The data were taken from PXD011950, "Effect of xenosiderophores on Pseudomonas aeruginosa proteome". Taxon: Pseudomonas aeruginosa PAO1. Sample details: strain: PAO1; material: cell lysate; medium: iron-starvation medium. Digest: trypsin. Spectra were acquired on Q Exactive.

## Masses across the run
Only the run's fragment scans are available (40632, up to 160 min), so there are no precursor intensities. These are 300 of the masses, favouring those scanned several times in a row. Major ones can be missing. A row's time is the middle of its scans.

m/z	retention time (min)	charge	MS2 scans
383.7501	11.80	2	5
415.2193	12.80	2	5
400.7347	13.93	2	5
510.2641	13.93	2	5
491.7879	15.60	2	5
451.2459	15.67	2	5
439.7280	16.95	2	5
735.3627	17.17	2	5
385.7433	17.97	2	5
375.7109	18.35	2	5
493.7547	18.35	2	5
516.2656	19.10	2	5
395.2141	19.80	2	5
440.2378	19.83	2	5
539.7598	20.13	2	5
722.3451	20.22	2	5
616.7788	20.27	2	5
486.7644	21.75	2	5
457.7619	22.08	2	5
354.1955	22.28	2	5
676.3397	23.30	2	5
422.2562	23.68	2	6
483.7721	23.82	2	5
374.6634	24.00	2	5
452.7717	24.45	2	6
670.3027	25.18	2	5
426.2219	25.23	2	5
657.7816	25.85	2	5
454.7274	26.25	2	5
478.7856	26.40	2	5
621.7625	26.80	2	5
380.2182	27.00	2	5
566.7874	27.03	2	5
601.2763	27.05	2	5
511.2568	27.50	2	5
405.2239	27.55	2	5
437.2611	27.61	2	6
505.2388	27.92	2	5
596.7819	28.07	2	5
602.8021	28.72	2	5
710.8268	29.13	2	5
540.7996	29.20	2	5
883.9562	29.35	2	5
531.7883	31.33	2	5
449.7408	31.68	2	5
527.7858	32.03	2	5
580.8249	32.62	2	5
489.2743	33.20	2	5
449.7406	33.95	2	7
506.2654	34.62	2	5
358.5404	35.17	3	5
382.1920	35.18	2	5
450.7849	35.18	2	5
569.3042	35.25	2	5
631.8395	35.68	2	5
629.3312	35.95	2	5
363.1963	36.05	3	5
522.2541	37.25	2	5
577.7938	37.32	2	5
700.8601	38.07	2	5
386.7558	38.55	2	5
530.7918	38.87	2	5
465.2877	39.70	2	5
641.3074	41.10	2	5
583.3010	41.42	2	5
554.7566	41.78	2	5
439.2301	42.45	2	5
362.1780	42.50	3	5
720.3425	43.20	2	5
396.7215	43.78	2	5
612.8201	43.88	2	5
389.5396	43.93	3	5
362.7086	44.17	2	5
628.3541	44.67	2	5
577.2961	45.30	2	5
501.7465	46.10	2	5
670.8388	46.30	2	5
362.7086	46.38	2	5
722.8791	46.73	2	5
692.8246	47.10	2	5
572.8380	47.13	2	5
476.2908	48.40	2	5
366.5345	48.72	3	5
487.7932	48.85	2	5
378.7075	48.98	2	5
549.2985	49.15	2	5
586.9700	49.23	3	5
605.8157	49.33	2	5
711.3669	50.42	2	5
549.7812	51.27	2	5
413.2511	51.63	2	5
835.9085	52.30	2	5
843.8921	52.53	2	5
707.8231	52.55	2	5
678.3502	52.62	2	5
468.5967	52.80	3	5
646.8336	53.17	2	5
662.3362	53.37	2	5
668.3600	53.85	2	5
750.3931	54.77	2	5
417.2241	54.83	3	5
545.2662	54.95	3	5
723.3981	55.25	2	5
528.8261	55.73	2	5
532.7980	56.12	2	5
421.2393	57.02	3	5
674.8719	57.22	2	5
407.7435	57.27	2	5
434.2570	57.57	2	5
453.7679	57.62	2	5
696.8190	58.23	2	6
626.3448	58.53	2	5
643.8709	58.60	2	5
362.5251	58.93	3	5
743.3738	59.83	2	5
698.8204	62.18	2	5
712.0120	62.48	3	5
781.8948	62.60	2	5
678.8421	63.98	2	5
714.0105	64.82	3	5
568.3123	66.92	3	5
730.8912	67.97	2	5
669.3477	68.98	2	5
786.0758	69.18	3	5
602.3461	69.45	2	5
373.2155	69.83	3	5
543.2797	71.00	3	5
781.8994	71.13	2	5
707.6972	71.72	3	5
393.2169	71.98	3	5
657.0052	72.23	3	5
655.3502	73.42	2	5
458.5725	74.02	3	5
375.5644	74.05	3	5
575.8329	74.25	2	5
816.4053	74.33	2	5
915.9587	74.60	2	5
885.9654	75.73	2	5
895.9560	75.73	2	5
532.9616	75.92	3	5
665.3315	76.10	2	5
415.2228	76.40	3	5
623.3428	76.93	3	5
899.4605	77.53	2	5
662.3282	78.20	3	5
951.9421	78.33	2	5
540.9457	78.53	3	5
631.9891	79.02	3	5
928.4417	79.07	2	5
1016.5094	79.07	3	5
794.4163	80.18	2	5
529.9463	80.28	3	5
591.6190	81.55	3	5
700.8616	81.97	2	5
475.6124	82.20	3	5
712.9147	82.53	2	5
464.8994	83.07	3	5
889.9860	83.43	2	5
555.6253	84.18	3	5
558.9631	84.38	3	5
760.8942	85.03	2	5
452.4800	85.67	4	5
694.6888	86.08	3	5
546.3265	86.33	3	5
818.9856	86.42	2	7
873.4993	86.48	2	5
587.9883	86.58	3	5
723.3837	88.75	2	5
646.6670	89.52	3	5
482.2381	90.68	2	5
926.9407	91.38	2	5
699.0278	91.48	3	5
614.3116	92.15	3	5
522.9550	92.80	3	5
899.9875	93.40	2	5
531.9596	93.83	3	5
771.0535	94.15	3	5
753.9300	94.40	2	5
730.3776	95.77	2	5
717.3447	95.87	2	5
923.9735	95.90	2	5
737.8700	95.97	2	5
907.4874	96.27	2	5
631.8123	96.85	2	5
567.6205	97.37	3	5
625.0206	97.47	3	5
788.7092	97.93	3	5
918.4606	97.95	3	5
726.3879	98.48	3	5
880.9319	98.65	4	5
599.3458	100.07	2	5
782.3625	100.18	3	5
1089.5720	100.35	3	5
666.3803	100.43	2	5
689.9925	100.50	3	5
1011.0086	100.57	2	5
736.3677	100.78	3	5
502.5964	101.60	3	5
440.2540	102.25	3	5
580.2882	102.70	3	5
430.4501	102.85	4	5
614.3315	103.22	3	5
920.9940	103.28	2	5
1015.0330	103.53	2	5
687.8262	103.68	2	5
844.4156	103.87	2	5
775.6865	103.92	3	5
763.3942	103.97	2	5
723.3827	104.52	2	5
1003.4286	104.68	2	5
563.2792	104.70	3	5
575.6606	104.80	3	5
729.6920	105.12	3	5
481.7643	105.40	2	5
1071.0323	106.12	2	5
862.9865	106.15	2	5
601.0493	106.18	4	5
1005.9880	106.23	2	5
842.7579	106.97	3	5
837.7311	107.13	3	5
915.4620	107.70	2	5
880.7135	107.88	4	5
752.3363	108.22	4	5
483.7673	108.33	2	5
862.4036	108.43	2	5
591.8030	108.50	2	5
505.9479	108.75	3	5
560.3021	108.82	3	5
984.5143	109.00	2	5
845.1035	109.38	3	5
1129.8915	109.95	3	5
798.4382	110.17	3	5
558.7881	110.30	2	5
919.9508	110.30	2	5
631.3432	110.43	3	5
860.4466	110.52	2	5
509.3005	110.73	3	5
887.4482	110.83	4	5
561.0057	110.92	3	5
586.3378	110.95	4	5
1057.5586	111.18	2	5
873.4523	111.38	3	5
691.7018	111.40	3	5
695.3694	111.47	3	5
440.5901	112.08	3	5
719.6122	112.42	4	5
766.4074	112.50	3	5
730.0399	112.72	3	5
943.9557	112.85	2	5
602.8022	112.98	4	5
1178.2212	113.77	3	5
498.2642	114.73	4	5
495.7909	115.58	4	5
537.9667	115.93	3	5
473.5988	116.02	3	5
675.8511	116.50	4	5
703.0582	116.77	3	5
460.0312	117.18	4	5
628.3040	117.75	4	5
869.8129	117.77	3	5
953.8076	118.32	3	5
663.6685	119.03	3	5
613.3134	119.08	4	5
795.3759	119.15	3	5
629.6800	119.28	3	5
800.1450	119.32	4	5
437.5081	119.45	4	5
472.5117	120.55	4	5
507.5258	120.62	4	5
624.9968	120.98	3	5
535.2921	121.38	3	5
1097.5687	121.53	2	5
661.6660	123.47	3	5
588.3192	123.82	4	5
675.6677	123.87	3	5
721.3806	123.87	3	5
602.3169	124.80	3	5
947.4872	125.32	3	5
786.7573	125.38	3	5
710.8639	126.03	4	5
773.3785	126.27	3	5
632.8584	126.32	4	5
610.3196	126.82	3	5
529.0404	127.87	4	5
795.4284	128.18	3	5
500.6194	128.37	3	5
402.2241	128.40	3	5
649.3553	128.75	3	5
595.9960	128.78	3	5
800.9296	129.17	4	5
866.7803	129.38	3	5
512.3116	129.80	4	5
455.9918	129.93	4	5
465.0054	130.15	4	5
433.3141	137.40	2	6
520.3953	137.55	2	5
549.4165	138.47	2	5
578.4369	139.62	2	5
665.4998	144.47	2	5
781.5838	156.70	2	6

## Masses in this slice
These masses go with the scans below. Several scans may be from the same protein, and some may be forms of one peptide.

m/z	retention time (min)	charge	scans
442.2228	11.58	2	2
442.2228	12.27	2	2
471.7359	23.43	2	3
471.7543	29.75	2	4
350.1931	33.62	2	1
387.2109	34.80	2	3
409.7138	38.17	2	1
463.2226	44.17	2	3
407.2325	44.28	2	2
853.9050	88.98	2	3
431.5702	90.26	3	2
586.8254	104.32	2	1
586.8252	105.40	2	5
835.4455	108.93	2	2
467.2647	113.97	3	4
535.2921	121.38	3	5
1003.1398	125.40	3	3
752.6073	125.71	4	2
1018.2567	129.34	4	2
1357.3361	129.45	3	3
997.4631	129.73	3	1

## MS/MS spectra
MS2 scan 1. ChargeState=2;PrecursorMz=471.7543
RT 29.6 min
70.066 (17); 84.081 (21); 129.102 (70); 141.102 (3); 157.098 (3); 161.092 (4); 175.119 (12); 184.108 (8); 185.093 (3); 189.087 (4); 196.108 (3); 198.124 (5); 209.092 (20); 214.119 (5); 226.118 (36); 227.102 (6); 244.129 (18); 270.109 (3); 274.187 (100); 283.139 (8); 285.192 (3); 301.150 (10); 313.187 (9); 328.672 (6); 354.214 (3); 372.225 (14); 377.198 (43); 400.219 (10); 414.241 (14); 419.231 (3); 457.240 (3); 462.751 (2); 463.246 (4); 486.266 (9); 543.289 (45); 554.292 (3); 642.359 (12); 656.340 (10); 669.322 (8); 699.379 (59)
Call: DKGVGPDVR
Match confidence: 99%
Identified fragments:
- imm. P, 70.07
- imm. K-17, 84.08
- GV-28 internal, 129.10
- GV internal, 157.10
- y1, 175.12
- GVG internal, 214.12
- b2-18, 226.12
- b2-17, 227.10
- b2, 244.13
- GPD internal, 270.11
- y2, 274.19
- b3-18, 283.14
- KGV internal, 285.19
- b3, 301.15
- a4, 372.23
- b4, 400.22
- y8^2+, 414.24
- b5, 457.24
- parent-18^2+, 462.75
- y4, 486.27
- y5, 543.29
- b6, 554.29
- y6, 642.36
- b7, 669.32
- y7, 699.38

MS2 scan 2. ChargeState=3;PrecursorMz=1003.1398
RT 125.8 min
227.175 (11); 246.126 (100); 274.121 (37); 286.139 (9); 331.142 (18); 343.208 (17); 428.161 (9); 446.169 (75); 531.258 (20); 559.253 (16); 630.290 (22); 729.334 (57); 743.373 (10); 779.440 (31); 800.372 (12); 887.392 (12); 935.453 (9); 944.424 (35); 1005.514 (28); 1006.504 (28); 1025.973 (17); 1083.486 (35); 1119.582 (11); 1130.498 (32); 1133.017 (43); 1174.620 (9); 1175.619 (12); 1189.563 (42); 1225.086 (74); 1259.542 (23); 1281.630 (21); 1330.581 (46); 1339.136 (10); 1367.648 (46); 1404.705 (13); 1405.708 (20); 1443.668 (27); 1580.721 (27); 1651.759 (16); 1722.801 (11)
Call: C[Carbamidomethyl]LGDIALVDAEQAAHLAEWGSAPC[Carbamidomethyl]EPAR
Match confidence: 99%
Identified fragments:
- a2, 246.13
- b2, 274.12
- LGD internal, 286.14
- b3, 331.14
- y3, 343.21
- b4-18, 428.16
- b4, 446.17
- a5, 531.26
- b5, 559.25
- b6, 630.29
- y6, 729.33
- b7, 743.37
- y7, 800.37
- y8, 887.39
- y9, 944.42
- y19^2+, 1025.97
- y20^2+, 1083.49
- y10, 1130.50
- y21^2+, 1133.02
- y22^2+, 1189.56
- y23^2+, 1225.09
- y11, 1259.54
- y24^2+, 1281.63
- y12, 1330.58
- y25^2+, 1339.14
- y26^2+, 1367.65
- y13, 1443.67
- y14, 1580.72
- y15, 1651.76
- y16, 1722.80

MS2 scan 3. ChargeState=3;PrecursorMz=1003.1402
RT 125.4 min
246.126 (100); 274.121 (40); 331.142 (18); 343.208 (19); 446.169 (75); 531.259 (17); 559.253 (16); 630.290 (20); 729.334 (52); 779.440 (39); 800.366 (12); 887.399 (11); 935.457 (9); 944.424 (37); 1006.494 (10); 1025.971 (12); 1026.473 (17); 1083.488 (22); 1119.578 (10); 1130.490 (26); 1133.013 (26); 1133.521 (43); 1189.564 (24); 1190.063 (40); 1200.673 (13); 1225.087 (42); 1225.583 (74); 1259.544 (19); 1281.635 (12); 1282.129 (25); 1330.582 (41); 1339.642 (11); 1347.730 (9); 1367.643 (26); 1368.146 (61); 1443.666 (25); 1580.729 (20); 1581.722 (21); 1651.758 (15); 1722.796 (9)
The same precursor as scan 2 and at about the same time. Shared peaks include that scan's y15, y16, y19^2+, y20^2+, y21^2+, y22^2+, y23^2+ and y26^2+.
Call: C[Carbamidomethyl]LGDIALVDAEQAAHLAEWGSAPC[Carbamidomethyl]EPAR
Match confidence: 99%
Identified fragments:
- a2, 246.13
- b2, 274.12
- b3, 331.14
- y3, 343.21
- b4, 446.17
- a5, 531.26
- b5, 559.25
- b6, 630.29
- y6, 729.33
- y7, 800.37
- y8, 887.40
- y9, 944.42
- y19^2+, 1025.97
- y19^2+ isotope, 1026.47
- y20^2+, 1083.49
- y21^2+, 1133.01
- y21^2+ isotope, 1133.52
- y22^2+, 1189.56
- y22^2+ isotope, 1190.06
- y23^2+, 1225.09
- y23^2+ isotope, 1225.58
- y11, 1259.54
- y12, 1330.58
- y26^2+, 1367.64
- y26^2+ isotope, 1368.15
- y13, 1443.67
- y14, 1580.73
- y14 isotope, 1581.72
- y15, 1651.76
- y16, 1722.80

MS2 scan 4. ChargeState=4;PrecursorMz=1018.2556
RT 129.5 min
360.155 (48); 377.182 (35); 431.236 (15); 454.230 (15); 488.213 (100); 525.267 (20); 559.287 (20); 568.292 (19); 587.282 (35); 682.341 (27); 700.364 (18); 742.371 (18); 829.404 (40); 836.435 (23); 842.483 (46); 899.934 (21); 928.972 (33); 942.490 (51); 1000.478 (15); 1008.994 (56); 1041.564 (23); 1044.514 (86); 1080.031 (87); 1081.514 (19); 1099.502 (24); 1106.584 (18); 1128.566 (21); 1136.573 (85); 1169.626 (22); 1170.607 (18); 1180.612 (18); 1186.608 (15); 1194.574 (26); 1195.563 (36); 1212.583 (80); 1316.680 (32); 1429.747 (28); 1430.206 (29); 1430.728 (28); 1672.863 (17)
Call: EATLGAQANQDLPFDQVLAAC[Carbamidomethyl]GQGGQLFQVLFNHQQR
Match confidence: 99%
Identified fragments:
- PFD internal, 360.16
- y3, 431.24
- b5-18, 454.23
- PFDQ internal, 488.21
- b6-18, 525.27
- y4, 568.29
- PFDQV internal, 587.28
- y5, 682.34
- PFDQVL internal, 700.36
- b8, 742.37
- y6, 829.40
- y14^2+, 836.44
- y16^2+, 928.97
- y7, 942.49
- y17-17^2+, 1000.48
- y17^2+, 1008.99
- y8, 1041.56
- y18^2+, 1044.51
- y19^2+, 1080.03
- b11, 1099.50
- y20^2+, 1136.57
- y9, 1169.63
- b12-18, 1194.57
- b12-17, 1195.56
- b12, 1212.58
- y10, 1316.68

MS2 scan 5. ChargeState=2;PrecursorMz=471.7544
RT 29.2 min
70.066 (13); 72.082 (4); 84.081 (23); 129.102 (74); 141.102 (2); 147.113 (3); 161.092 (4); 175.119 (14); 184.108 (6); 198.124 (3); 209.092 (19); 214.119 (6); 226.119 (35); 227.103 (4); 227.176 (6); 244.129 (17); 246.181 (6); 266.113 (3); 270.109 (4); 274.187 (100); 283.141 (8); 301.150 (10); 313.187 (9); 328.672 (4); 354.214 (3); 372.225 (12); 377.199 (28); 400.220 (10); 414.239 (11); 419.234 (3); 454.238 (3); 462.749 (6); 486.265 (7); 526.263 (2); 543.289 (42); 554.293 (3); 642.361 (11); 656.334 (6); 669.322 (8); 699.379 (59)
Same precursor as scan 1 and at about the same time. Shared peaks include scan 1's b7, y1, y2, y4, y5, y6, y7 and y8^2+.
Call: DKGVGPDVR
Match confidence: 99%
Identified fragments:
- imm. P, 70.07
- imm. V, 72.08
- imm. K-17, 84.08
- y1, 175.12
- GVG internal, 214.12
- b2-18, 226.12
- b2-17, 227.10
- b2, 244.13
- GPD internal, 270.11
- y2, 274.19
- b3-18, 283.14
- b3, 301.15
- a4, 372.23
- b4, 400.22
- y8^2+, 414.24
- parent-18^2+, 462.75
- y4, 486.27
- y5-17, 526.26
- y5, 543.29
- b6, 554.29
- y6, 642.36
- b7, 669.32
- y7, 699.38

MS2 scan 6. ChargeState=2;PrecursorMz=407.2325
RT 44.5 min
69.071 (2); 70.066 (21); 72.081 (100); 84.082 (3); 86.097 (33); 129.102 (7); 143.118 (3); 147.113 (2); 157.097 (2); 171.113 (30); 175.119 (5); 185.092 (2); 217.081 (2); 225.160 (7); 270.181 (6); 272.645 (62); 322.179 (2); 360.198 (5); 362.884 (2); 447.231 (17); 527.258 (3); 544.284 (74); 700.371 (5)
Call: IGVPSANR
Match confidence: 99%
Identified fragments:
- imm. P, 70.07
- imm. V, 72.08
- imm. L/I, 86.10
- GV-28 internal, 129.10
- a2, 143.12
- GV internal, 157.10
- b2, 171.11
- y1, 175.12
- PS internal, 185.09
- b3, 270.18
- y5^2+, 272.65
- y6^2+, 322.18
- y3, 360.20
- y4, 447.23
- y5-17, 527.26
- y5, 544.28
- y7, 700.37

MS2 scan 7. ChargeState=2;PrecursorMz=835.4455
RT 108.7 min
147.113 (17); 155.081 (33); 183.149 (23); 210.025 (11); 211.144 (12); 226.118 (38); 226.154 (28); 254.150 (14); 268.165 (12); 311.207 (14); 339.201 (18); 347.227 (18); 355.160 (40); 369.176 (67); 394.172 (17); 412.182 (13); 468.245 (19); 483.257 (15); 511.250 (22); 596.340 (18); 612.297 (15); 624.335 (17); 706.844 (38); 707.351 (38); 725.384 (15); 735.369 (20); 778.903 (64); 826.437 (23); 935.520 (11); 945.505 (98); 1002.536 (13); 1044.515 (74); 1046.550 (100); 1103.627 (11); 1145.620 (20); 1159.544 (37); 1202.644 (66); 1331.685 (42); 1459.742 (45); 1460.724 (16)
Call: LPGAEGVTPIC[Carbamidomethyl]LDSLK
Match confidence: 99%
Identified fragments:
- y1, 147.11
- PG internal, 155.08
- a2, 183.15
- b2, 211.14
- PGA internal, 226.12
- b3, 268.17
- a4, 311.21
- b4, 339.20
- y3, 347.23
- PGAE internal, 355.16
- PGAEG internal, 412.18
- b5, 468.25
- PGAEGV internal, 511.25
- a7, 596.34
- b7, 624.34
- b8, 725.38
- y6, 735.37
- y15^2+, 778.90
- parent-18^2+, 826.44
- b10, 935.52
- y8, 945.51
- y9, 1046.55
- y10, 1145.62
- y11, 1202.64
- y12, 1331.69
- y14, 1459.74

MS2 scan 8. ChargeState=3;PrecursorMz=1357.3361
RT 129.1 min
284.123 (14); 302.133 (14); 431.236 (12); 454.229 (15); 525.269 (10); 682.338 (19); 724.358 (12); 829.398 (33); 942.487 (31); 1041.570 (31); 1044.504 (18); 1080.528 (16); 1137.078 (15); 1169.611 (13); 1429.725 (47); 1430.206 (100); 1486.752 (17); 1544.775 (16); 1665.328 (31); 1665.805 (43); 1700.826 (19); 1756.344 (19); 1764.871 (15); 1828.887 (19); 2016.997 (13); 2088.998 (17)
Same neutral mass as scan 4, at another charge and at about the same time. Recurring here: that scan's y3, y5, y6, y7, y8, y9 and y18^2+.
Call: EATLGAQANQDLPFDQVLAAC[Carbamidomethyl]GQGGQLFQVLFNHQQR
Match confidence: 90%
Identified fragments:
- b3-18, 284.12
- b3, 302.13
- y3, 431.24
- b5-18, 454.23
- b6-18, 525.27
- y5, 682.34
- b8-18, 724.36
- y6, 829.40
- y7, 942.49
- y8, 1041.57
- y18^2+, 1044.50
- y9, 1169.61
- y25^2+, 1429.73
- y17, 2017.00

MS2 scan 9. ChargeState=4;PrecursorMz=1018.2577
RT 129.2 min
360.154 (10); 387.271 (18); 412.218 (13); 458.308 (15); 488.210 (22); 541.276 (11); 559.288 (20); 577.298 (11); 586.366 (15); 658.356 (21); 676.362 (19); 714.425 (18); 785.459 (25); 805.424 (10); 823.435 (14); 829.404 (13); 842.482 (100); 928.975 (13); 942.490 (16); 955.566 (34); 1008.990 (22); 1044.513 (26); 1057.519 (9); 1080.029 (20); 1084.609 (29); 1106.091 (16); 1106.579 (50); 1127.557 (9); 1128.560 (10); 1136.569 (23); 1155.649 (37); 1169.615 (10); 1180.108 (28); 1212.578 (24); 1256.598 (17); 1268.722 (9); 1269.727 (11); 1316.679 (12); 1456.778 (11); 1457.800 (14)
The same precursor as scan 4 and at about the same time. The peaks in common include that scan's y7, y9, y10, y16^2+, y17^2+, y18^2+, y19^2+ and y20^2+.
Call: EATLGAQANQDLPFDQVLAAC[Carbamidomethyl]GQGGQLFQVLFNHQQR
Match confidence: 90%
Identified fragments:
- PFD internal, 360.15
- PFDQ internal, 488.21
- y6, 829.40
- y16^2+, 928.98
- y7, 942.49
- y17^2+, 1008.99
- y18^2+, 1044.51
- y19^2+, 1080.03
- y20^2+, 1136.57
- y9, 1169.62
- b12, 1212.58
- y10, 1316.68

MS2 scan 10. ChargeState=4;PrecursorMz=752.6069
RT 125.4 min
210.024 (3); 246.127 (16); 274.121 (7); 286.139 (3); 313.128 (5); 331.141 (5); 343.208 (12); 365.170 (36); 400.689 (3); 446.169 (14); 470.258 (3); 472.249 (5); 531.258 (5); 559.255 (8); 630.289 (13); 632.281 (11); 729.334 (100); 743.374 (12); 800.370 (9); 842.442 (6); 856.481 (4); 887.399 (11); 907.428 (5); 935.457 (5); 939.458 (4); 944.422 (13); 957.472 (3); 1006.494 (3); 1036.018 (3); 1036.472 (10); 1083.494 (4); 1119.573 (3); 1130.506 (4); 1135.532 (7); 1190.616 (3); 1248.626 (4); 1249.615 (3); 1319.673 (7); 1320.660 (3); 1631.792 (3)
Same neutral mass as scan 3, at another charge and at about the same time. Recurring here: that scan's b5, b6, y3, y6, y7, y8, y9 and y20^2+.
Call: C[Carbamidomethyl]LGDIALVDAEQAAHLAEWGSAPC[Carbamidomethyl]EPAR
Match confidence: 99%
Identified fragments:
- a2, 246.13
- b2, 274.12
- LGD internal, 286.14
- b3, 331.14
- y3, 343.21
- y6^2+, 365.17
- y7^2+, 400.69
- b4, 446.17
- y4, 472.25
- a5, 531.26
- b5, 559.26
- b6, 630.29
- y5, 632.28
- y6, 729.33
- b7, 743.37
- y7, 800.37
- b8, 842.44
- y8, 887.40
- b18^2+, 939.46
- y9, 944.42
- b9, 957.47
- y20^2+, 1083.49
- y10, 1130.51

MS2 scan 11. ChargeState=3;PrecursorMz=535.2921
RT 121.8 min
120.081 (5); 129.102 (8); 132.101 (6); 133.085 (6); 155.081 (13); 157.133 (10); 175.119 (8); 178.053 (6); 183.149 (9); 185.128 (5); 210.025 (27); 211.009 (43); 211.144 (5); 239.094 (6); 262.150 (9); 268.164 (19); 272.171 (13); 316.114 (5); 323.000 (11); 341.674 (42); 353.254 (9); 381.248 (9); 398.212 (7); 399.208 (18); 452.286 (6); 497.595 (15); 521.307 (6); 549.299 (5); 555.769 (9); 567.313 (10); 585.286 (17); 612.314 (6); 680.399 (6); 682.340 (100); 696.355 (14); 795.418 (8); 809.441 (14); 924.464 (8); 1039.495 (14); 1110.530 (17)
Call: LPGLLADELPWHSR
Match confidence: 99%
Identified fragments:
- PG internal, 155.08
- LA-28 internal, 157.13
- y1, 175.12
- a2, 183.15
- LA internal, 185.13
- b2, 211.14
- y2, 262.15
- b3, 268.16
- ADE internal, 316.11
- y5^2+, 341.67
- a4, 353.25
- b4, 381.25
- y6^2+, 398.21
- y3, 399.21
- PGLLA internal, 452.29
- y13^3+, 497.60
- y9^2+, 555.77
- PGLLAD internal, 567.31
- y4, 585.29
- y10^2+, 612.31
- b7, 680.40
- y5, 682.34
- y6, 795.42
- b8, 809.44
- y7, 924.46
- y8, 1039.50
- y9, 1110.53

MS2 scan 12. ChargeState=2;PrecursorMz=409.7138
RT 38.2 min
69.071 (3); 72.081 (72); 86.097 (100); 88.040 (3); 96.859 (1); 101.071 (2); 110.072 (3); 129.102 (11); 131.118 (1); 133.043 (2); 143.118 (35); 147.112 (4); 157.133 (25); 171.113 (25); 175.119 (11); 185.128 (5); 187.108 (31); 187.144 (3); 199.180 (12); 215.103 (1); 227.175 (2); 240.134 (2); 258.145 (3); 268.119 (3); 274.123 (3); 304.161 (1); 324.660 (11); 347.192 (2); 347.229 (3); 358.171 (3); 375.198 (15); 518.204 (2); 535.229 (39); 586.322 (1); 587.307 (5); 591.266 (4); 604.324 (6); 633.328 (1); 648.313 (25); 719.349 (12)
Call: VAIC[Carbamidomethyl]AER
Match confidence: 99%
Identified fragments:
- imm. V, 72.08
- imm. L/I, 86.10
- imm. C(cam), 133.04
- a2, 143.12
- AI-28 internal, 157.13
- b2, 171.11
- y1, 175.12
- AI internal, 185.13
- y4^2+, 268.12
- IC[Carbamidomethyl] internal, 274.12
- y2, 304.16
- y5^2+, 324.66
- y3-17, 358.17
- y3, 375.20
- y4-17, 518.20
- y4, 535.23
- y5, 648.31
- y6, 719.35

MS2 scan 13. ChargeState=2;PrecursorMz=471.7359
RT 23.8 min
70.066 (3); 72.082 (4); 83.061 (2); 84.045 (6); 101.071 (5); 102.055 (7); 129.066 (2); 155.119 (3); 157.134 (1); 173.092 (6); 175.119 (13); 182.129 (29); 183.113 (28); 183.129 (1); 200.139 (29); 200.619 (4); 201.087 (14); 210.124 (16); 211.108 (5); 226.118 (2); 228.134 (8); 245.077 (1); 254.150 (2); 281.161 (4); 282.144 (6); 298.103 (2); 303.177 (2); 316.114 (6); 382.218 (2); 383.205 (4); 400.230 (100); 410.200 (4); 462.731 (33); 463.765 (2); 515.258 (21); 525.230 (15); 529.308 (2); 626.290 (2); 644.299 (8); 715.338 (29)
Call: QVAEDPQR
Match confidence: 99%
Identified fragments:
- imm. P, 70.07
- imm. V, 72.08
- imm. E-18, 84.05
- a1, 101.07
- imm. E, 102.06
- AE-28 internal, 173.09
- y1, 175.12
- a2, 200.14
- AE internal, 201.09
- b2-18, 210.12
- b2-17, 211.11
- PQ internal, 226.12
- b2, 228.13
- ED internal, 245.08
- b3-18, 281.16
- b3-17, 282.14
- AED-18 internal, 298.10
- y2, 303.18
- AED internal, 316.11
- y3-18, 382.22
- y3-17, 383.21
- y3, 400.23
- b4-18, 410.20
- parent-18^2+, 462.73
- y4, 515.26
- b5-18, 525.23
- y5-18, 626.29
- y5, 644.30
- y6, 715.34

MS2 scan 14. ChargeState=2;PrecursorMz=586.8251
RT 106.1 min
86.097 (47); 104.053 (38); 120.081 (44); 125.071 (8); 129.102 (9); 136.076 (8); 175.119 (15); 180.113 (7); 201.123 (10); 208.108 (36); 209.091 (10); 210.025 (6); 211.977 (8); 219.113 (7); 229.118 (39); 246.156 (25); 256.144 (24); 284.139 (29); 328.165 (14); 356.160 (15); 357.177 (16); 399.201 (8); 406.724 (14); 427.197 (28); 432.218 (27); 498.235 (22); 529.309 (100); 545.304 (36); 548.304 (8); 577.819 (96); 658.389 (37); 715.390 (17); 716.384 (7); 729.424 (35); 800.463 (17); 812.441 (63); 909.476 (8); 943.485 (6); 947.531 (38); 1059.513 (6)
Call: QPFAALLGEAR
Match confidence: 99%
Identified fragments:
- imm. L/I, 86.10
- imm. F, 120.08
- y1, 175.12
- b2-18, 208.11
- b2-17, 209.09
- FA internal, 219.11
- y2, 246.16
- b3-17, 356.16
- b4-17, 427.20
- y4, 432.22
- b5-17, 498.24
- y5, 545.30
- parent-18^2+, 577.82
- y6, 658.39
- y7, 729.42
- y8, 800.46
- b9-18, 909.48
- y9, 947.53
Apparently also in the isolation window: IDMPWPVTGR (2+, m/z 586.30): b2 229.12, y5 529.31, y6 715.39, y7 812.44, y8 943.49

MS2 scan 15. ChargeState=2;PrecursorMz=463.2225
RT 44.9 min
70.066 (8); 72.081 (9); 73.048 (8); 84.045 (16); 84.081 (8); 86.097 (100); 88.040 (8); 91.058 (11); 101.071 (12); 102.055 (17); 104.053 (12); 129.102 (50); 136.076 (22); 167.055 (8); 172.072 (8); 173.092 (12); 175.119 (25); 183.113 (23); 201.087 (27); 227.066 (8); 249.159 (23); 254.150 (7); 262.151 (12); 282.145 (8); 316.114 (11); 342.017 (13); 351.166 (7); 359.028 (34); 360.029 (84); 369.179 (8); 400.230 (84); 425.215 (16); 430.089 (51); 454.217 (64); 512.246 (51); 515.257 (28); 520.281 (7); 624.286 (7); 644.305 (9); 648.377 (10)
Compared with scan 13, the neutral mass is about 17.03 Da lighter. The peaks in common include scan 13's y1, y3, y4 and y5.
Call: [Gln->pyro-Glu]-QVAEDPQR
Match confidence: 99%
Identified fragments:
- imm. P, 70.07
- imm. V, 72.08
- a1, 84.05
- imm. D, 88.04
- imm. Q, 101.07
- imm. E, 102.06
- y1, 175.12
- a2, 183.11
- a3, 254.15
- b3, 282.15
- AED internal, 316.11
- y3, 400.23
- parent-18^2+, 454.22
- y4, 515.26
- y5, 644.31

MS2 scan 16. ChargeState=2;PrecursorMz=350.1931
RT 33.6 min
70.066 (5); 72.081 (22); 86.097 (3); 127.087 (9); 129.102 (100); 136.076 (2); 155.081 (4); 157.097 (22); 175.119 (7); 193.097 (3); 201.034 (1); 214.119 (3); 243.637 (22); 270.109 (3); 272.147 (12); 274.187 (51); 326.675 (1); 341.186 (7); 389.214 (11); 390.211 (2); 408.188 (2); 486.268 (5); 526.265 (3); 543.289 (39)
Relative to scan 1, this peptide measures about 243.12 Da lighter. The peaks in common include scan 1's y1, y2, y4 and y5. Shifted by that mass: scan 1's b4 to 157.10 (b2 here), b5 to 214.12 (b3 here).
Call: GVGPDVR
Match confidence: 99%
Identified fragments:
- imm. P, 70.07
- imm. V, 72.08
- GP-28 internal, 127.09
- a2, 129.10
- GP internal, 155.08
- b2, 157.10
- y1, 175.12
- b3, 214.12
- y4^2+, 243.64
- GPD internal, 270.11
- y5^2+, 272.15
- y2, 274.19
- parent-18^2+, 341.19
- y3, 389.21
- b5-18, 408.19
- y4, 486.27
- y5-17, 526.27
- y5, 543.29

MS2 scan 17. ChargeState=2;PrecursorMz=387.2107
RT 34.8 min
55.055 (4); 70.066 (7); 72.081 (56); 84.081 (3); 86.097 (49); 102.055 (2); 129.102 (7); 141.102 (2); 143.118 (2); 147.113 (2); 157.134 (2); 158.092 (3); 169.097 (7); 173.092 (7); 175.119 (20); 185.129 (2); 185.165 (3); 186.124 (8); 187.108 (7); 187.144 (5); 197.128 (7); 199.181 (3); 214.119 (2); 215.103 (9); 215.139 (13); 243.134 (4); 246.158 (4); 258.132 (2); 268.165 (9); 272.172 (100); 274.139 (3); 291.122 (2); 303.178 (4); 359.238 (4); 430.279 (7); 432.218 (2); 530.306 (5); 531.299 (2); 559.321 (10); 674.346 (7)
Call: VDEALAR
Match confidence: 99%
Identified fragments:
- imm. V, 72.08
- imm. L/I, 86.10
- imm. E, 102.06
- AL-28 internal, 157.13
- y1-17, 158.09
- y1, 175.12
- AL internal, 185.13
- a2, 187.11
- b2, 215.10
- y2, 246.16
- y3, 359.24
- y4, 430.28
- y5, 559.32
- y6, 674.35

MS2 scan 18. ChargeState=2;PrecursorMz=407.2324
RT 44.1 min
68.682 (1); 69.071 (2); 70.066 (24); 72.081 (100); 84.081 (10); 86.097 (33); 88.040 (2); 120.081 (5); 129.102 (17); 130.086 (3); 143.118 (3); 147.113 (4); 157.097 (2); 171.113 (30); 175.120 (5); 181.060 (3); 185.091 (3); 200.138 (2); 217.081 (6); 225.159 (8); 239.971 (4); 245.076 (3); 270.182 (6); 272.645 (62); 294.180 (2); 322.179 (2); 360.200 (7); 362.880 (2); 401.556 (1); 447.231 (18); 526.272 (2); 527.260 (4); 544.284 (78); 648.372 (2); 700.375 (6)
Same precursor as scan 6 and at about the same time. Recurring here: scan 6's b3, y1, y3, y4, y5, y5^2+, y6^2+ and y7.
Call: IGVPSANR
Match confidence: 99%
Identified fragments:
- imm. P, 70.07
- imm. V, 72.08
- imm. L/I, 86.10
- GV-28 internal, 129.10
- a2, 143.12
- GV internal, 157.10
- b2, 171.11
- y1, 175.12
- PS internal, 185.09
- b3, 270.18
- y5^2+, 272.65
- y6^2+, 322.18
- y3, 360.20
- y4, 447.23
- y5-18, 526.27
- y5-17, 527.26
- y5, 544.28
- y7, 700.38

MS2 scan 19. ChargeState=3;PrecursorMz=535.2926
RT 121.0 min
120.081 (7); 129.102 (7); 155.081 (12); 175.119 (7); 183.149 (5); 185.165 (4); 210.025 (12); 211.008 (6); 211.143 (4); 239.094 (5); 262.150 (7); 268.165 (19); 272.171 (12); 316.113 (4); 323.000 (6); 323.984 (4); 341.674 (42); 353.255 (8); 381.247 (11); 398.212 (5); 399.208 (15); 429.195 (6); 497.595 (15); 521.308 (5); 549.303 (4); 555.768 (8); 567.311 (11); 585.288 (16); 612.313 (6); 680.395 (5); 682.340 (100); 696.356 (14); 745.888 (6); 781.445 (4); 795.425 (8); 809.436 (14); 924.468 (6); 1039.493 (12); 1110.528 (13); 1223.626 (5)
The same precursor as scan 11. The peaks in common include scan 11's y6, y6^2+, y7, y8, y9, y9^2+, y10^2+ and y13^3+.
Call: LPGLLADELPWHSR
Match confidence: 99%
Identified fragments:
- PG internal, 155.08
- y1, 175.12
- a2, 183.15
- b2, 211.14
- y2, 262.15
- b3, 268.17
- ADE internal, 316.11
- y5^2+, 341.67
- a4, 353.26
- b4, 381.25
- y6^2+, 398.21
- y3, 399.21
- LADE internal, 429.20
- y13^3+, 497.60
- y9^2+, 555.77
- PGLLAD internal, 567.31
- y4, 585.29
- y10^2+, 612.31
- b7, 680.40
- y5, 682.34
- y13^2+, 745.89
- a8, 781.45
- y6, 795.43
- b8, 809.44
- y7, 924.47
- y8, 1039.49
- y9, 1110.53

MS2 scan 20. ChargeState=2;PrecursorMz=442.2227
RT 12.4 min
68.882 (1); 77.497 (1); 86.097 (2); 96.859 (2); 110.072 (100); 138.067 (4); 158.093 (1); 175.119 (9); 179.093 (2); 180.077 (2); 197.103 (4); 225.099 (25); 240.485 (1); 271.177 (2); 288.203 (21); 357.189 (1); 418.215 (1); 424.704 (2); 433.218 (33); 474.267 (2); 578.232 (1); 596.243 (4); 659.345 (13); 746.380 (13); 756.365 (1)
Call: HSGQGEIR
Match confidence: 99%
Identified fragments:
- imm. L/I, 86.10
- imm. H, 110.07
- y1-17, 158.09
- y1, 175.12
- a2, 197.10
- b2, 225.10
- y2-17, 271.18
- y2, 288.20
- parent-18^2+, 433.22
- y4, 474.27
- b6-18, 578.23
- b6, 596.24
- y6, 659.35
- y7, 746.38

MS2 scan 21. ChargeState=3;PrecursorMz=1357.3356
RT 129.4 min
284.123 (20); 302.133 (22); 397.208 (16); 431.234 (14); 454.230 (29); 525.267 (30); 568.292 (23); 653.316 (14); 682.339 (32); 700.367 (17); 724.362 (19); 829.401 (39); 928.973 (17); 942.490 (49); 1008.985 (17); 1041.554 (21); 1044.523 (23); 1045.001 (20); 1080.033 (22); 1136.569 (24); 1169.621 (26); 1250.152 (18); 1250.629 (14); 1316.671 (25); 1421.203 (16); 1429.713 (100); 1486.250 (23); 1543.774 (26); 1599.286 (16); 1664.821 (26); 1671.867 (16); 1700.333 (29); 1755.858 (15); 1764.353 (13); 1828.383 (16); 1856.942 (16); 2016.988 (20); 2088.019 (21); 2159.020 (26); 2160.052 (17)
Same precursor as scan 8 and at about the same time. The peaks in common include that scan's y5, y6, y7, y8, y9, y17, y18^2+ and y25^2+.
Call: EATLGAQANQDLPFDQVLAAC[Carbamidomethyl]GQGGQLFQVLFNHQQR
Match confidence: 99%
Identified fragments:
- b3-18, 284.12
- b3, 302.13
- b4-18, 397.21
- y3, 431.23
- b5-18, 454.23
- b6-18, 525.27
- y4, 568.29
- b7-18, 653.32
- y5, 682.34
- PFDQVL internal, 700.37
- b8-18, 724.36
- y6, 829.40
- y16^2+, 928.97
- y7, 942.49
- y17^2+, 1008.99
- y8, 1041.55
- y18^2+, 1044.52
- y19^2+, 1080.03
- y20^2+, 1136.57
- y9, 1169.62
- y22^2+, 1250.15
- y10, 1316.67
- y25-17^2+, 1421.20
- y25^2+, 1429.71
- y26^2+, 1486.25
- y27^2+, 1543.77
- y28-17^2+, 1599.29
- y29^2+, 1664.82
- y14, 1671.87
- y30^2+, 1700.33
- y31-17^2+, 1755.86
- y31^2+, 1764.35
- y33^2+, 1828.38
- y16, 1856.94
- y17, 2016.99
- y18, 2088.02
- y19, 2159.02

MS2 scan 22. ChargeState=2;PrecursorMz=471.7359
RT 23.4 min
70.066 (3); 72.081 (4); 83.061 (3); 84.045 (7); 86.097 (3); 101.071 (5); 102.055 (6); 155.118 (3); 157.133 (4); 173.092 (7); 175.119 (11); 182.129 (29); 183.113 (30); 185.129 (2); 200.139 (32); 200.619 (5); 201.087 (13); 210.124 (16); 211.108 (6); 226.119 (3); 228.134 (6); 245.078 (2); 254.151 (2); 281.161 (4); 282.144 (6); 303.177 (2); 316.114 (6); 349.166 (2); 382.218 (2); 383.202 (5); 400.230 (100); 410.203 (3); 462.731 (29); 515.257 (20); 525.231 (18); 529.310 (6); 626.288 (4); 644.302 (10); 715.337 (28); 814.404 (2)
Same precursor as scan 13 and at about the same time. Shared peaks include scan 13's b2, y1, y2, y3, y4, y5 and y6.
Call: QVAEDPQR
Match confidence: 99%
Identified fragments:
- imm. P, 70.07
- imm. V, 72.08
- imm. E-18, 84.05
- a1, 101.07
- imm. E, 102.06
- AE-28 internal, 173.09
- y1, 175.12
- a2, 200.14
- AE internal, 201.09
- b2-18, 210.12
- b2-17, 211.11
- PQ internal, 226.12
- b2, 228.13
- ED internal, 245.08
- b3-18, 281.16
- b3-17, 282.14
- y2, 303.18
- AED internal, 316.11
- y6-18^2+, 349.17
- y3-18, 382.22
- y3-17, 383.20
- y3, 400.23
- b4-18, 410.20
- parent-18^2+, 462.73
- y4, 515.26
- b5-18, 525.23
- y5-18, 626.29
- y5, 644.30
- y6, 715.34
- y7, 814.40

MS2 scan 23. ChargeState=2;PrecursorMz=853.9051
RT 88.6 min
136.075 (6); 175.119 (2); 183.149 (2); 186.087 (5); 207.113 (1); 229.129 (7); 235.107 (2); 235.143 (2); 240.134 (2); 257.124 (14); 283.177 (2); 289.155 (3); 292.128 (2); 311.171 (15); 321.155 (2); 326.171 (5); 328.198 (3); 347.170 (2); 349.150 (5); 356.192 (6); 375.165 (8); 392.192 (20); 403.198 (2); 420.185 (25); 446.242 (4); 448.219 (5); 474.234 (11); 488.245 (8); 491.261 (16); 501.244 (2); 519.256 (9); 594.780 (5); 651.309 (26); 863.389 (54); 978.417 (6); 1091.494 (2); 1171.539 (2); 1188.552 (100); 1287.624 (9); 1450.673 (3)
Call: AGGAYVPLDPDYPSER
Match confidence: 99%
Identified fragments:
- imm. Y, 136.08
- y1, 175.12
- b3, 186.09
- AY-28 internal, 207.11
- a4, 229.13
- AY internal, 235.11
- b4, 257.12
- GAY internal, 292.13
- PLD internal, 326.17
- GGAY internal, 349.15
- a5, 392.19
- b5, 420.19
- y4, 488.25
- a6, 491.26
- b6-18, 501.24
- b6, 519.26
- y10^2+, 594.78
- y5, 651.31
- y7, 863.39
- y8, 978.42
- y9, 1091.49
- y10, 1188.55
- y11, 1287.62
- y12, 1450.67

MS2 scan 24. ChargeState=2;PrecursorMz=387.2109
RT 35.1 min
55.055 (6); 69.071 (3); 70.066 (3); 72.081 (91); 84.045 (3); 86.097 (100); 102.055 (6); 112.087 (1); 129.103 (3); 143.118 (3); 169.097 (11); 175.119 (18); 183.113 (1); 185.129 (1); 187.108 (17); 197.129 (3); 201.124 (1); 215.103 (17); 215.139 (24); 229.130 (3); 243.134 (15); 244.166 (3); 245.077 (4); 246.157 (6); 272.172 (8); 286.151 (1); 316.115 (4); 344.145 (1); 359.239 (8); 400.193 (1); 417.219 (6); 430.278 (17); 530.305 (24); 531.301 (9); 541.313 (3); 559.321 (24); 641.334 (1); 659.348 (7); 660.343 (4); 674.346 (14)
The same precursor as scan 17 and at about the same time. Recurring here: that scan's b2, y1, y2, y3, y4, y5 and y6.
Call: VDEALAR
Match confidence: 99%
Identified fragments:
- imm. V, 72.08
- imm. E-18, 84.05
- imm. L/I, 86.10
- imm. E, 102.06
- imm. R-17, 112.09
- y1, 175.12
- AL internal, 185.13
- a2, 187.11
- b2, 215.10
- y2-17, 229.13
- DE internal, 245.08
- y2, 246.16
- DEA internal, 316.12
- b3, 344.15
- y3, 359.24
- y4, 430.28
- y5-18, 541.31
- y5, 559.32
- y6, 674.35

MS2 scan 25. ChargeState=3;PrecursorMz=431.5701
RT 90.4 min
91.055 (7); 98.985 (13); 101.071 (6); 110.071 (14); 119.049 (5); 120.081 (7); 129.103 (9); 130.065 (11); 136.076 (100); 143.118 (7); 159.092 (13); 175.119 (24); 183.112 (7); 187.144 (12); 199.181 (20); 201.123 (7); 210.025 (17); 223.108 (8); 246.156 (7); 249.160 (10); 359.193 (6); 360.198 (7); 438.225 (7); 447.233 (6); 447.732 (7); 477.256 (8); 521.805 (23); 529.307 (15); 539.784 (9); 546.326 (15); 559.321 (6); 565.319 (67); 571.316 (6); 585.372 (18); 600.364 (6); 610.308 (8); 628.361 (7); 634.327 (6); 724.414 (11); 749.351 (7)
Relative to scan 24, the neutral mass is about 519.28 Da heavier. Shared peaks include that scan's y1, y2 and y5.
Call: YSLRVDEALAR
Match confidence: 99%
Identified fragments:
- imm. Y, 136.08
- y1, 175.12
- SL-18 internal, 183.11
- SL internal, 201.12
- a2, 223.11
- y2, 246.16
- y9^2+, 521.81
- y5, 559.32
- y10^2+, 565.32

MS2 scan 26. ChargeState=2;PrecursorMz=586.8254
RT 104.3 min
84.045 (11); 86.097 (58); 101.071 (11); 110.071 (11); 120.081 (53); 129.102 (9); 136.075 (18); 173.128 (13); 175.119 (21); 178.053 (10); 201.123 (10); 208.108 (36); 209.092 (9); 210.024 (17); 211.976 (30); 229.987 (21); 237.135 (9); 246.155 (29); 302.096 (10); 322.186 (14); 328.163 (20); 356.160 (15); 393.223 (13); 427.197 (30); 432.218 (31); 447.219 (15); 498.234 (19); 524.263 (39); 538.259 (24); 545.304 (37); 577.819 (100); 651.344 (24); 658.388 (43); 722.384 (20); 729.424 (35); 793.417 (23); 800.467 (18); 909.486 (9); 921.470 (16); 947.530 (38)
Same precursor as scan 14, but 2 min earlier. The peaks in common include that scan's y1, y2, y4, y5, y6, y7, y8 and y9.
Call: QPFAALLGEAR
Match confidence: 99%
Identified fragments:
- imm. E-18, 84.05
- imm. L/I, 86.10
- a1, 101.07
- imm. F, 120.08
- y1, 175.12
- b2-18, 208.11
- b2-17, 209.09
- y2, 246.16
- b3-17, 356.16
- b4-17, 427.20
- y4, 432.22
- b5-17, 498.23
- y5, 545.30
- parent-18^2+, 577.82
- y6, 658.39
- y7, 729.42
- y8, 800.47
- b9-18, 909.49
- y9, 947.53

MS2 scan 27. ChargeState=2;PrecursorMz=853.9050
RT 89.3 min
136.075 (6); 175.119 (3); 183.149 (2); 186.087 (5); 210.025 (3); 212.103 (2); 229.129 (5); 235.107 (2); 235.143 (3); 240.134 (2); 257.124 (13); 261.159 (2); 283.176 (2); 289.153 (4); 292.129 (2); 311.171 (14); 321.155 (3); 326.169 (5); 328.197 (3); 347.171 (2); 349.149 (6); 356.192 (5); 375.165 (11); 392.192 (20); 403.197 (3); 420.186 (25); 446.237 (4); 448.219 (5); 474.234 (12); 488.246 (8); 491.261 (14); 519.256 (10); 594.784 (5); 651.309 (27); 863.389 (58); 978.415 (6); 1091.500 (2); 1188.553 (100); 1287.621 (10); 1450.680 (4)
Same precursor as scan 23. Shared peaks include that scan's y5, y7, y8, y9, y10, y10^2+, y11 and y12.
Call: AGGAYVPLDPDYPSER
Match confidence: 99%
Identified fragments:
- imm. Y, 136.08
- y1, 175.12
- b3, 186.09
- a4, 229.13
- AY internal, 235.11
- b4, 257.12
- GAY internal, 292.13
- PLD internal, 326.17
- GGAY internal, 349.15
- a5, 392.19
- b5, 420.19
- y4, 488.25
- a6, 491.26
- b6, 519.26
- y10^2+, 594.78
- y5, 651.31
- y7, 863.39
- y8, 978.42
- y9, 1091.50
- y10, 1188.55
- y11, 1287.62
- y12, 1450.68

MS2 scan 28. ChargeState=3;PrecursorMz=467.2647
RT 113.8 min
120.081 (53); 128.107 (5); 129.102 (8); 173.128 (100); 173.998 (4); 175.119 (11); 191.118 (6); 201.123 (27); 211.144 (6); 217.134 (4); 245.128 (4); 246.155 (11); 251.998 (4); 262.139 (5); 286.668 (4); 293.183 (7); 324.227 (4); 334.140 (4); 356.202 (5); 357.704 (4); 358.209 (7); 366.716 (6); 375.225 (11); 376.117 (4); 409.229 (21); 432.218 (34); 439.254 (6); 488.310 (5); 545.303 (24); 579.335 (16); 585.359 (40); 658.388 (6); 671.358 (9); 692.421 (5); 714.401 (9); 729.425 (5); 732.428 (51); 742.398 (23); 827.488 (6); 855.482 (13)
Against scan 26, this peptide measures about 227.14 Da heavier. The peaks in common include scan 26's y1, y2, y4, y5, y6 and y7.
Call: ARQPFAALLGEAR
Match confidence: 99%
Identified fragments:
- imm. F, 120.08
- y1, 175.12
- y2, 246.16
- b3, 356.20
- y4, 432.22
- y5, 545.30
- y6, 658.39
- b6, 671.36
- a7, 714.40
- y7, 729.43
- b7, 742.40
- a8, 827.49
- b8, 855.48

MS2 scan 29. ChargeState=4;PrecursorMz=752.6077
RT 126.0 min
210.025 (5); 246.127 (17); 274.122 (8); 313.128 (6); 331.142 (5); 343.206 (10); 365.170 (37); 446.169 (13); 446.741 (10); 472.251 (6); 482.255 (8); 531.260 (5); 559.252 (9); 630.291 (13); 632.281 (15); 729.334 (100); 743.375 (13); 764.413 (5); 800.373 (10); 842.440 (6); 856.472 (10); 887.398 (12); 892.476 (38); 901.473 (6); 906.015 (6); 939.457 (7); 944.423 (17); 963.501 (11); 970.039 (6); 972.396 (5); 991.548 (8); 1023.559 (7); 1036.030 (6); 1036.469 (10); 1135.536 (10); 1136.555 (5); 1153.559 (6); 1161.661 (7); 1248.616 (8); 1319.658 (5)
The same neutral mass as scan 3, in a different charge state. Recurring here: that scan's b4, b5, b6, y3, y6, y7, y8 and y9.
Call: C[Carbamidomethyl]LGDIALVDAEQAAHLAEWGSAPC[Carbamidomethyl]EPAR
Match confidence: 99%
Identified fragments:
- a2, 246.13
- b2, 274.12
- b3-18, 313.13
- b3, 331.14
- y3, 343.21
- y6^2+, 365.17
- b4, 446.17
- y4, 472.25
- a5, 531.26
- b5, 559.25
- b6, 630.29
- y5, 632.28
- y6, 729.33
- b7, 743.38
- y7, 800.37
- b8, 842.44
- y8, 887.40
- b18^2+, 939.46
- y9, 944.42

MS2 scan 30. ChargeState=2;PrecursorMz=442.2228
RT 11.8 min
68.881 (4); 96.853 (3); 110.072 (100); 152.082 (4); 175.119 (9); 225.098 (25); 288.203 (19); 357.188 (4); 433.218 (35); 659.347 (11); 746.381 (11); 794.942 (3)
The same precursor as scan 20. The peaks in common include that scan's b2, y1, y2, y6 and y7.
Call: HSGQGEIR
Match confidence: 99%
Identified fragments:
- imm. H, 110.07
- y1, 175.12
- b2, 225.10
- y2, 288.20
- parent-18^2+, 433.22
- y6, 659.35
- y7, 746.38

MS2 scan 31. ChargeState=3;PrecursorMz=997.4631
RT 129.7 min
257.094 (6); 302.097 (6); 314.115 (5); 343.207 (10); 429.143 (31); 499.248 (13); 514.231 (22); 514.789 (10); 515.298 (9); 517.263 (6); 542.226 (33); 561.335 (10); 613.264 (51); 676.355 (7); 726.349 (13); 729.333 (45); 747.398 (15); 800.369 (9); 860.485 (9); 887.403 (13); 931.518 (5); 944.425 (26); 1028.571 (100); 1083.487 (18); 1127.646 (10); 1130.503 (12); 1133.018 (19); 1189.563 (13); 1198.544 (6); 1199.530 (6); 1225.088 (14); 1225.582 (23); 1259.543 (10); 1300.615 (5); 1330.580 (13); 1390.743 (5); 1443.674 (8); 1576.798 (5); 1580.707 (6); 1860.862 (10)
Against scan 2, this peptide measures about 17.03 Da lighter. Shared peaks include that scan's y10, y11, y12, y13, y20^2+, y21^2+, y22^2+ and y23^2+. Shifted by that mass: that scan's b2 to 257.09, b3 to 314.12, b4 to 429.14, b5 to 542.23, b6 to 613.26.
Call: C[Pyro-carbamidomethyl]LGDIALVDAEQAAHLAEWGSAPC[Carbamidomethyl]EPAR
Match confidence: 75%
Other contenders: none of these [25%]
Identified fragments:
- b2, 257.09
- b3, 314.12
- y3, 343.21
- b4, 429.14
- a5, 514.23
- b5, 542.23
- b6, 613.26
- b7, 726.35
- y6, 729.33
- y7, 800.37
- y8, 887.40
- y9, 944.43
- y20^2+, 1083.49
- y10, 1130.50
- y21^2+, 1133.02
- y22^2+, 1189.56
- y23^2+, 1225.09
- y23^2+ isotope, 1225.58
- y11, 1259.54
- y12, 1330.58
- y13, 1443.67
- b18, 1860.86

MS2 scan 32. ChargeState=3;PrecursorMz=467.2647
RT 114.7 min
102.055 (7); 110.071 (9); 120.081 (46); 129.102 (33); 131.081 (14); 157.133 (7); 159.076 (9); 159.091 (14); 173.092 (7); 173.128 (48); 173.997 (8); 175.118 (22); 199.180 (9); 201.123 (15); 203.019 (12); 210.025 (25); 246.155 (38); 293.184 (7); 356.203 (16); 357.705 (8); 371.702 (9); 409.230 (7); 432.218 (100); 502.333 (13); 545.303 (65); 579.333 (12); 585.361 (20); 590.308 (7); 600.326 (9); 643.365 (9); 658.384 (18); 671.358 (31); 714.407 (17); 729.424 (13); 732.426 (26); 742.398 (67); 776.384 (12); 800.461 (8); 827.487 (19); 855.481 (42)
Same precursor as scan 28. The peaks in common include that scan's b7, b8, y1, y2, y4, y5, y6 and y7.
Call: ARQPFAALLGEAR
Match confidence: 99%
Identified fragments:
- imm. E, 102.06
- imm. F, 120.08
- y1, 175.12
- y2, 246.16
- b3, 356.20
- b7^2+, 371.70
- y4, 432.22
- y5, 545.30
- b5, 600.33
- a6, 643.37
- y6, 658.38
- b6, 671.36
- a7, 714.41
- y7, 729.42
- b7, 742.40
- y8, 800.46
- a8, 827.49
- b8, 855.48

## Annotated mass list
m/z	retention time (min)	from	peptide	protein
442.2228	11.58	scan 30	HSGQGEIR	pvdL
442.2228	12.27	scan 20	HSGQGEIR	pvdL
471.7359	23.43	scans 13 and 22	QVAEDPQR	pvdL
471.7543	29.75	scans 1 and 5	DKGVGPDVR	pvdL
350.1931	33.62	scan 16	GVGPDVR	pvdL
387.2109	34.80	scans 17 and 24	VDEALAR	pvdL
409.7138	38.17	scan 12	VAIC[Carbamidomethyl]AER	pvdL
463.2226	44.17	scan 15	[Gln->pyro-Glu]-QVAEDPQR	pvdL
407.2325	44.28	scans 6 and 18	IGVPSANR	pvdL
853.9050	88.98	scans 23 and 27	AGGAYVPLDPDYPSER	pvdL
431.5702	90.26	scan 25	YSLRVDEALAR	pvdL
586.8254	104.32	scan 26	QPFAALLGEAR	pvdL
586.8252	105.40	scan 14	QPFAALLGEAR	pvdL
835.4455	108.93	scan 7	LPGAEGVTPIC[Carbamidomethyl]LDSLK	pvdL
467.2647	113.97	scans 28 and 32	ARQPFAALLGEAR	pvdL
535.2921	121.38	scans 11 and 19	LPGLLADELPWHSR	pvdL
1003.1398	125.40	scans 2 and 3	C[Carbamidomethyl]LGDIALVDAEQAAHLAEWGSAPC[Carbamidomethyl]EPAR	pvdL
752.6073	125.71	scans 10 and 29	C[Carbamidomethyl]LGDIALVDAEQAAHLAEWGSAPC[Carbamidomethyl]EPAR	pvdL
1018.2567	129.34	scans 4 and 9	EATLGAQANQDLPFDQVLAAC[Carbamidomethyl]GQGGQLFQVLFNHQQR	pvdL
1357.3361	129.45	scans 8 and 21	EATLGAQANQDLPFDQVLAAC[Carbamidomethyl]GQGGQLFQVLFNHQQR	pvdL
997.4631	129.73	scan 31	C[Pyro-carbamidomethyl]LGDIALVDAEQAAHLAEWGSAPC[Carbamidomethyl]EPAR (uncertain)	pvdL, if the peptide is right

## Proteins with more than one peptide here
- Scans 1, 2, 3, 4, 5, 6, 7, 8, 9, 10, 11, 12, 13, 14, 15, 16, 17, 18, 19, 20, 21, 22, 23, 24, 25, 26, 27, 28, 29, 30 and 32: 15 peptides of PvdL (pvdL, Q9I157). These scans cover residues 898-908, 936-951, 975-1024, 1032-1045, 1092-1127, 1172-1187, 1201-1216 and 1239-1254 of its 4342 residues. Scan 31 may belong here too.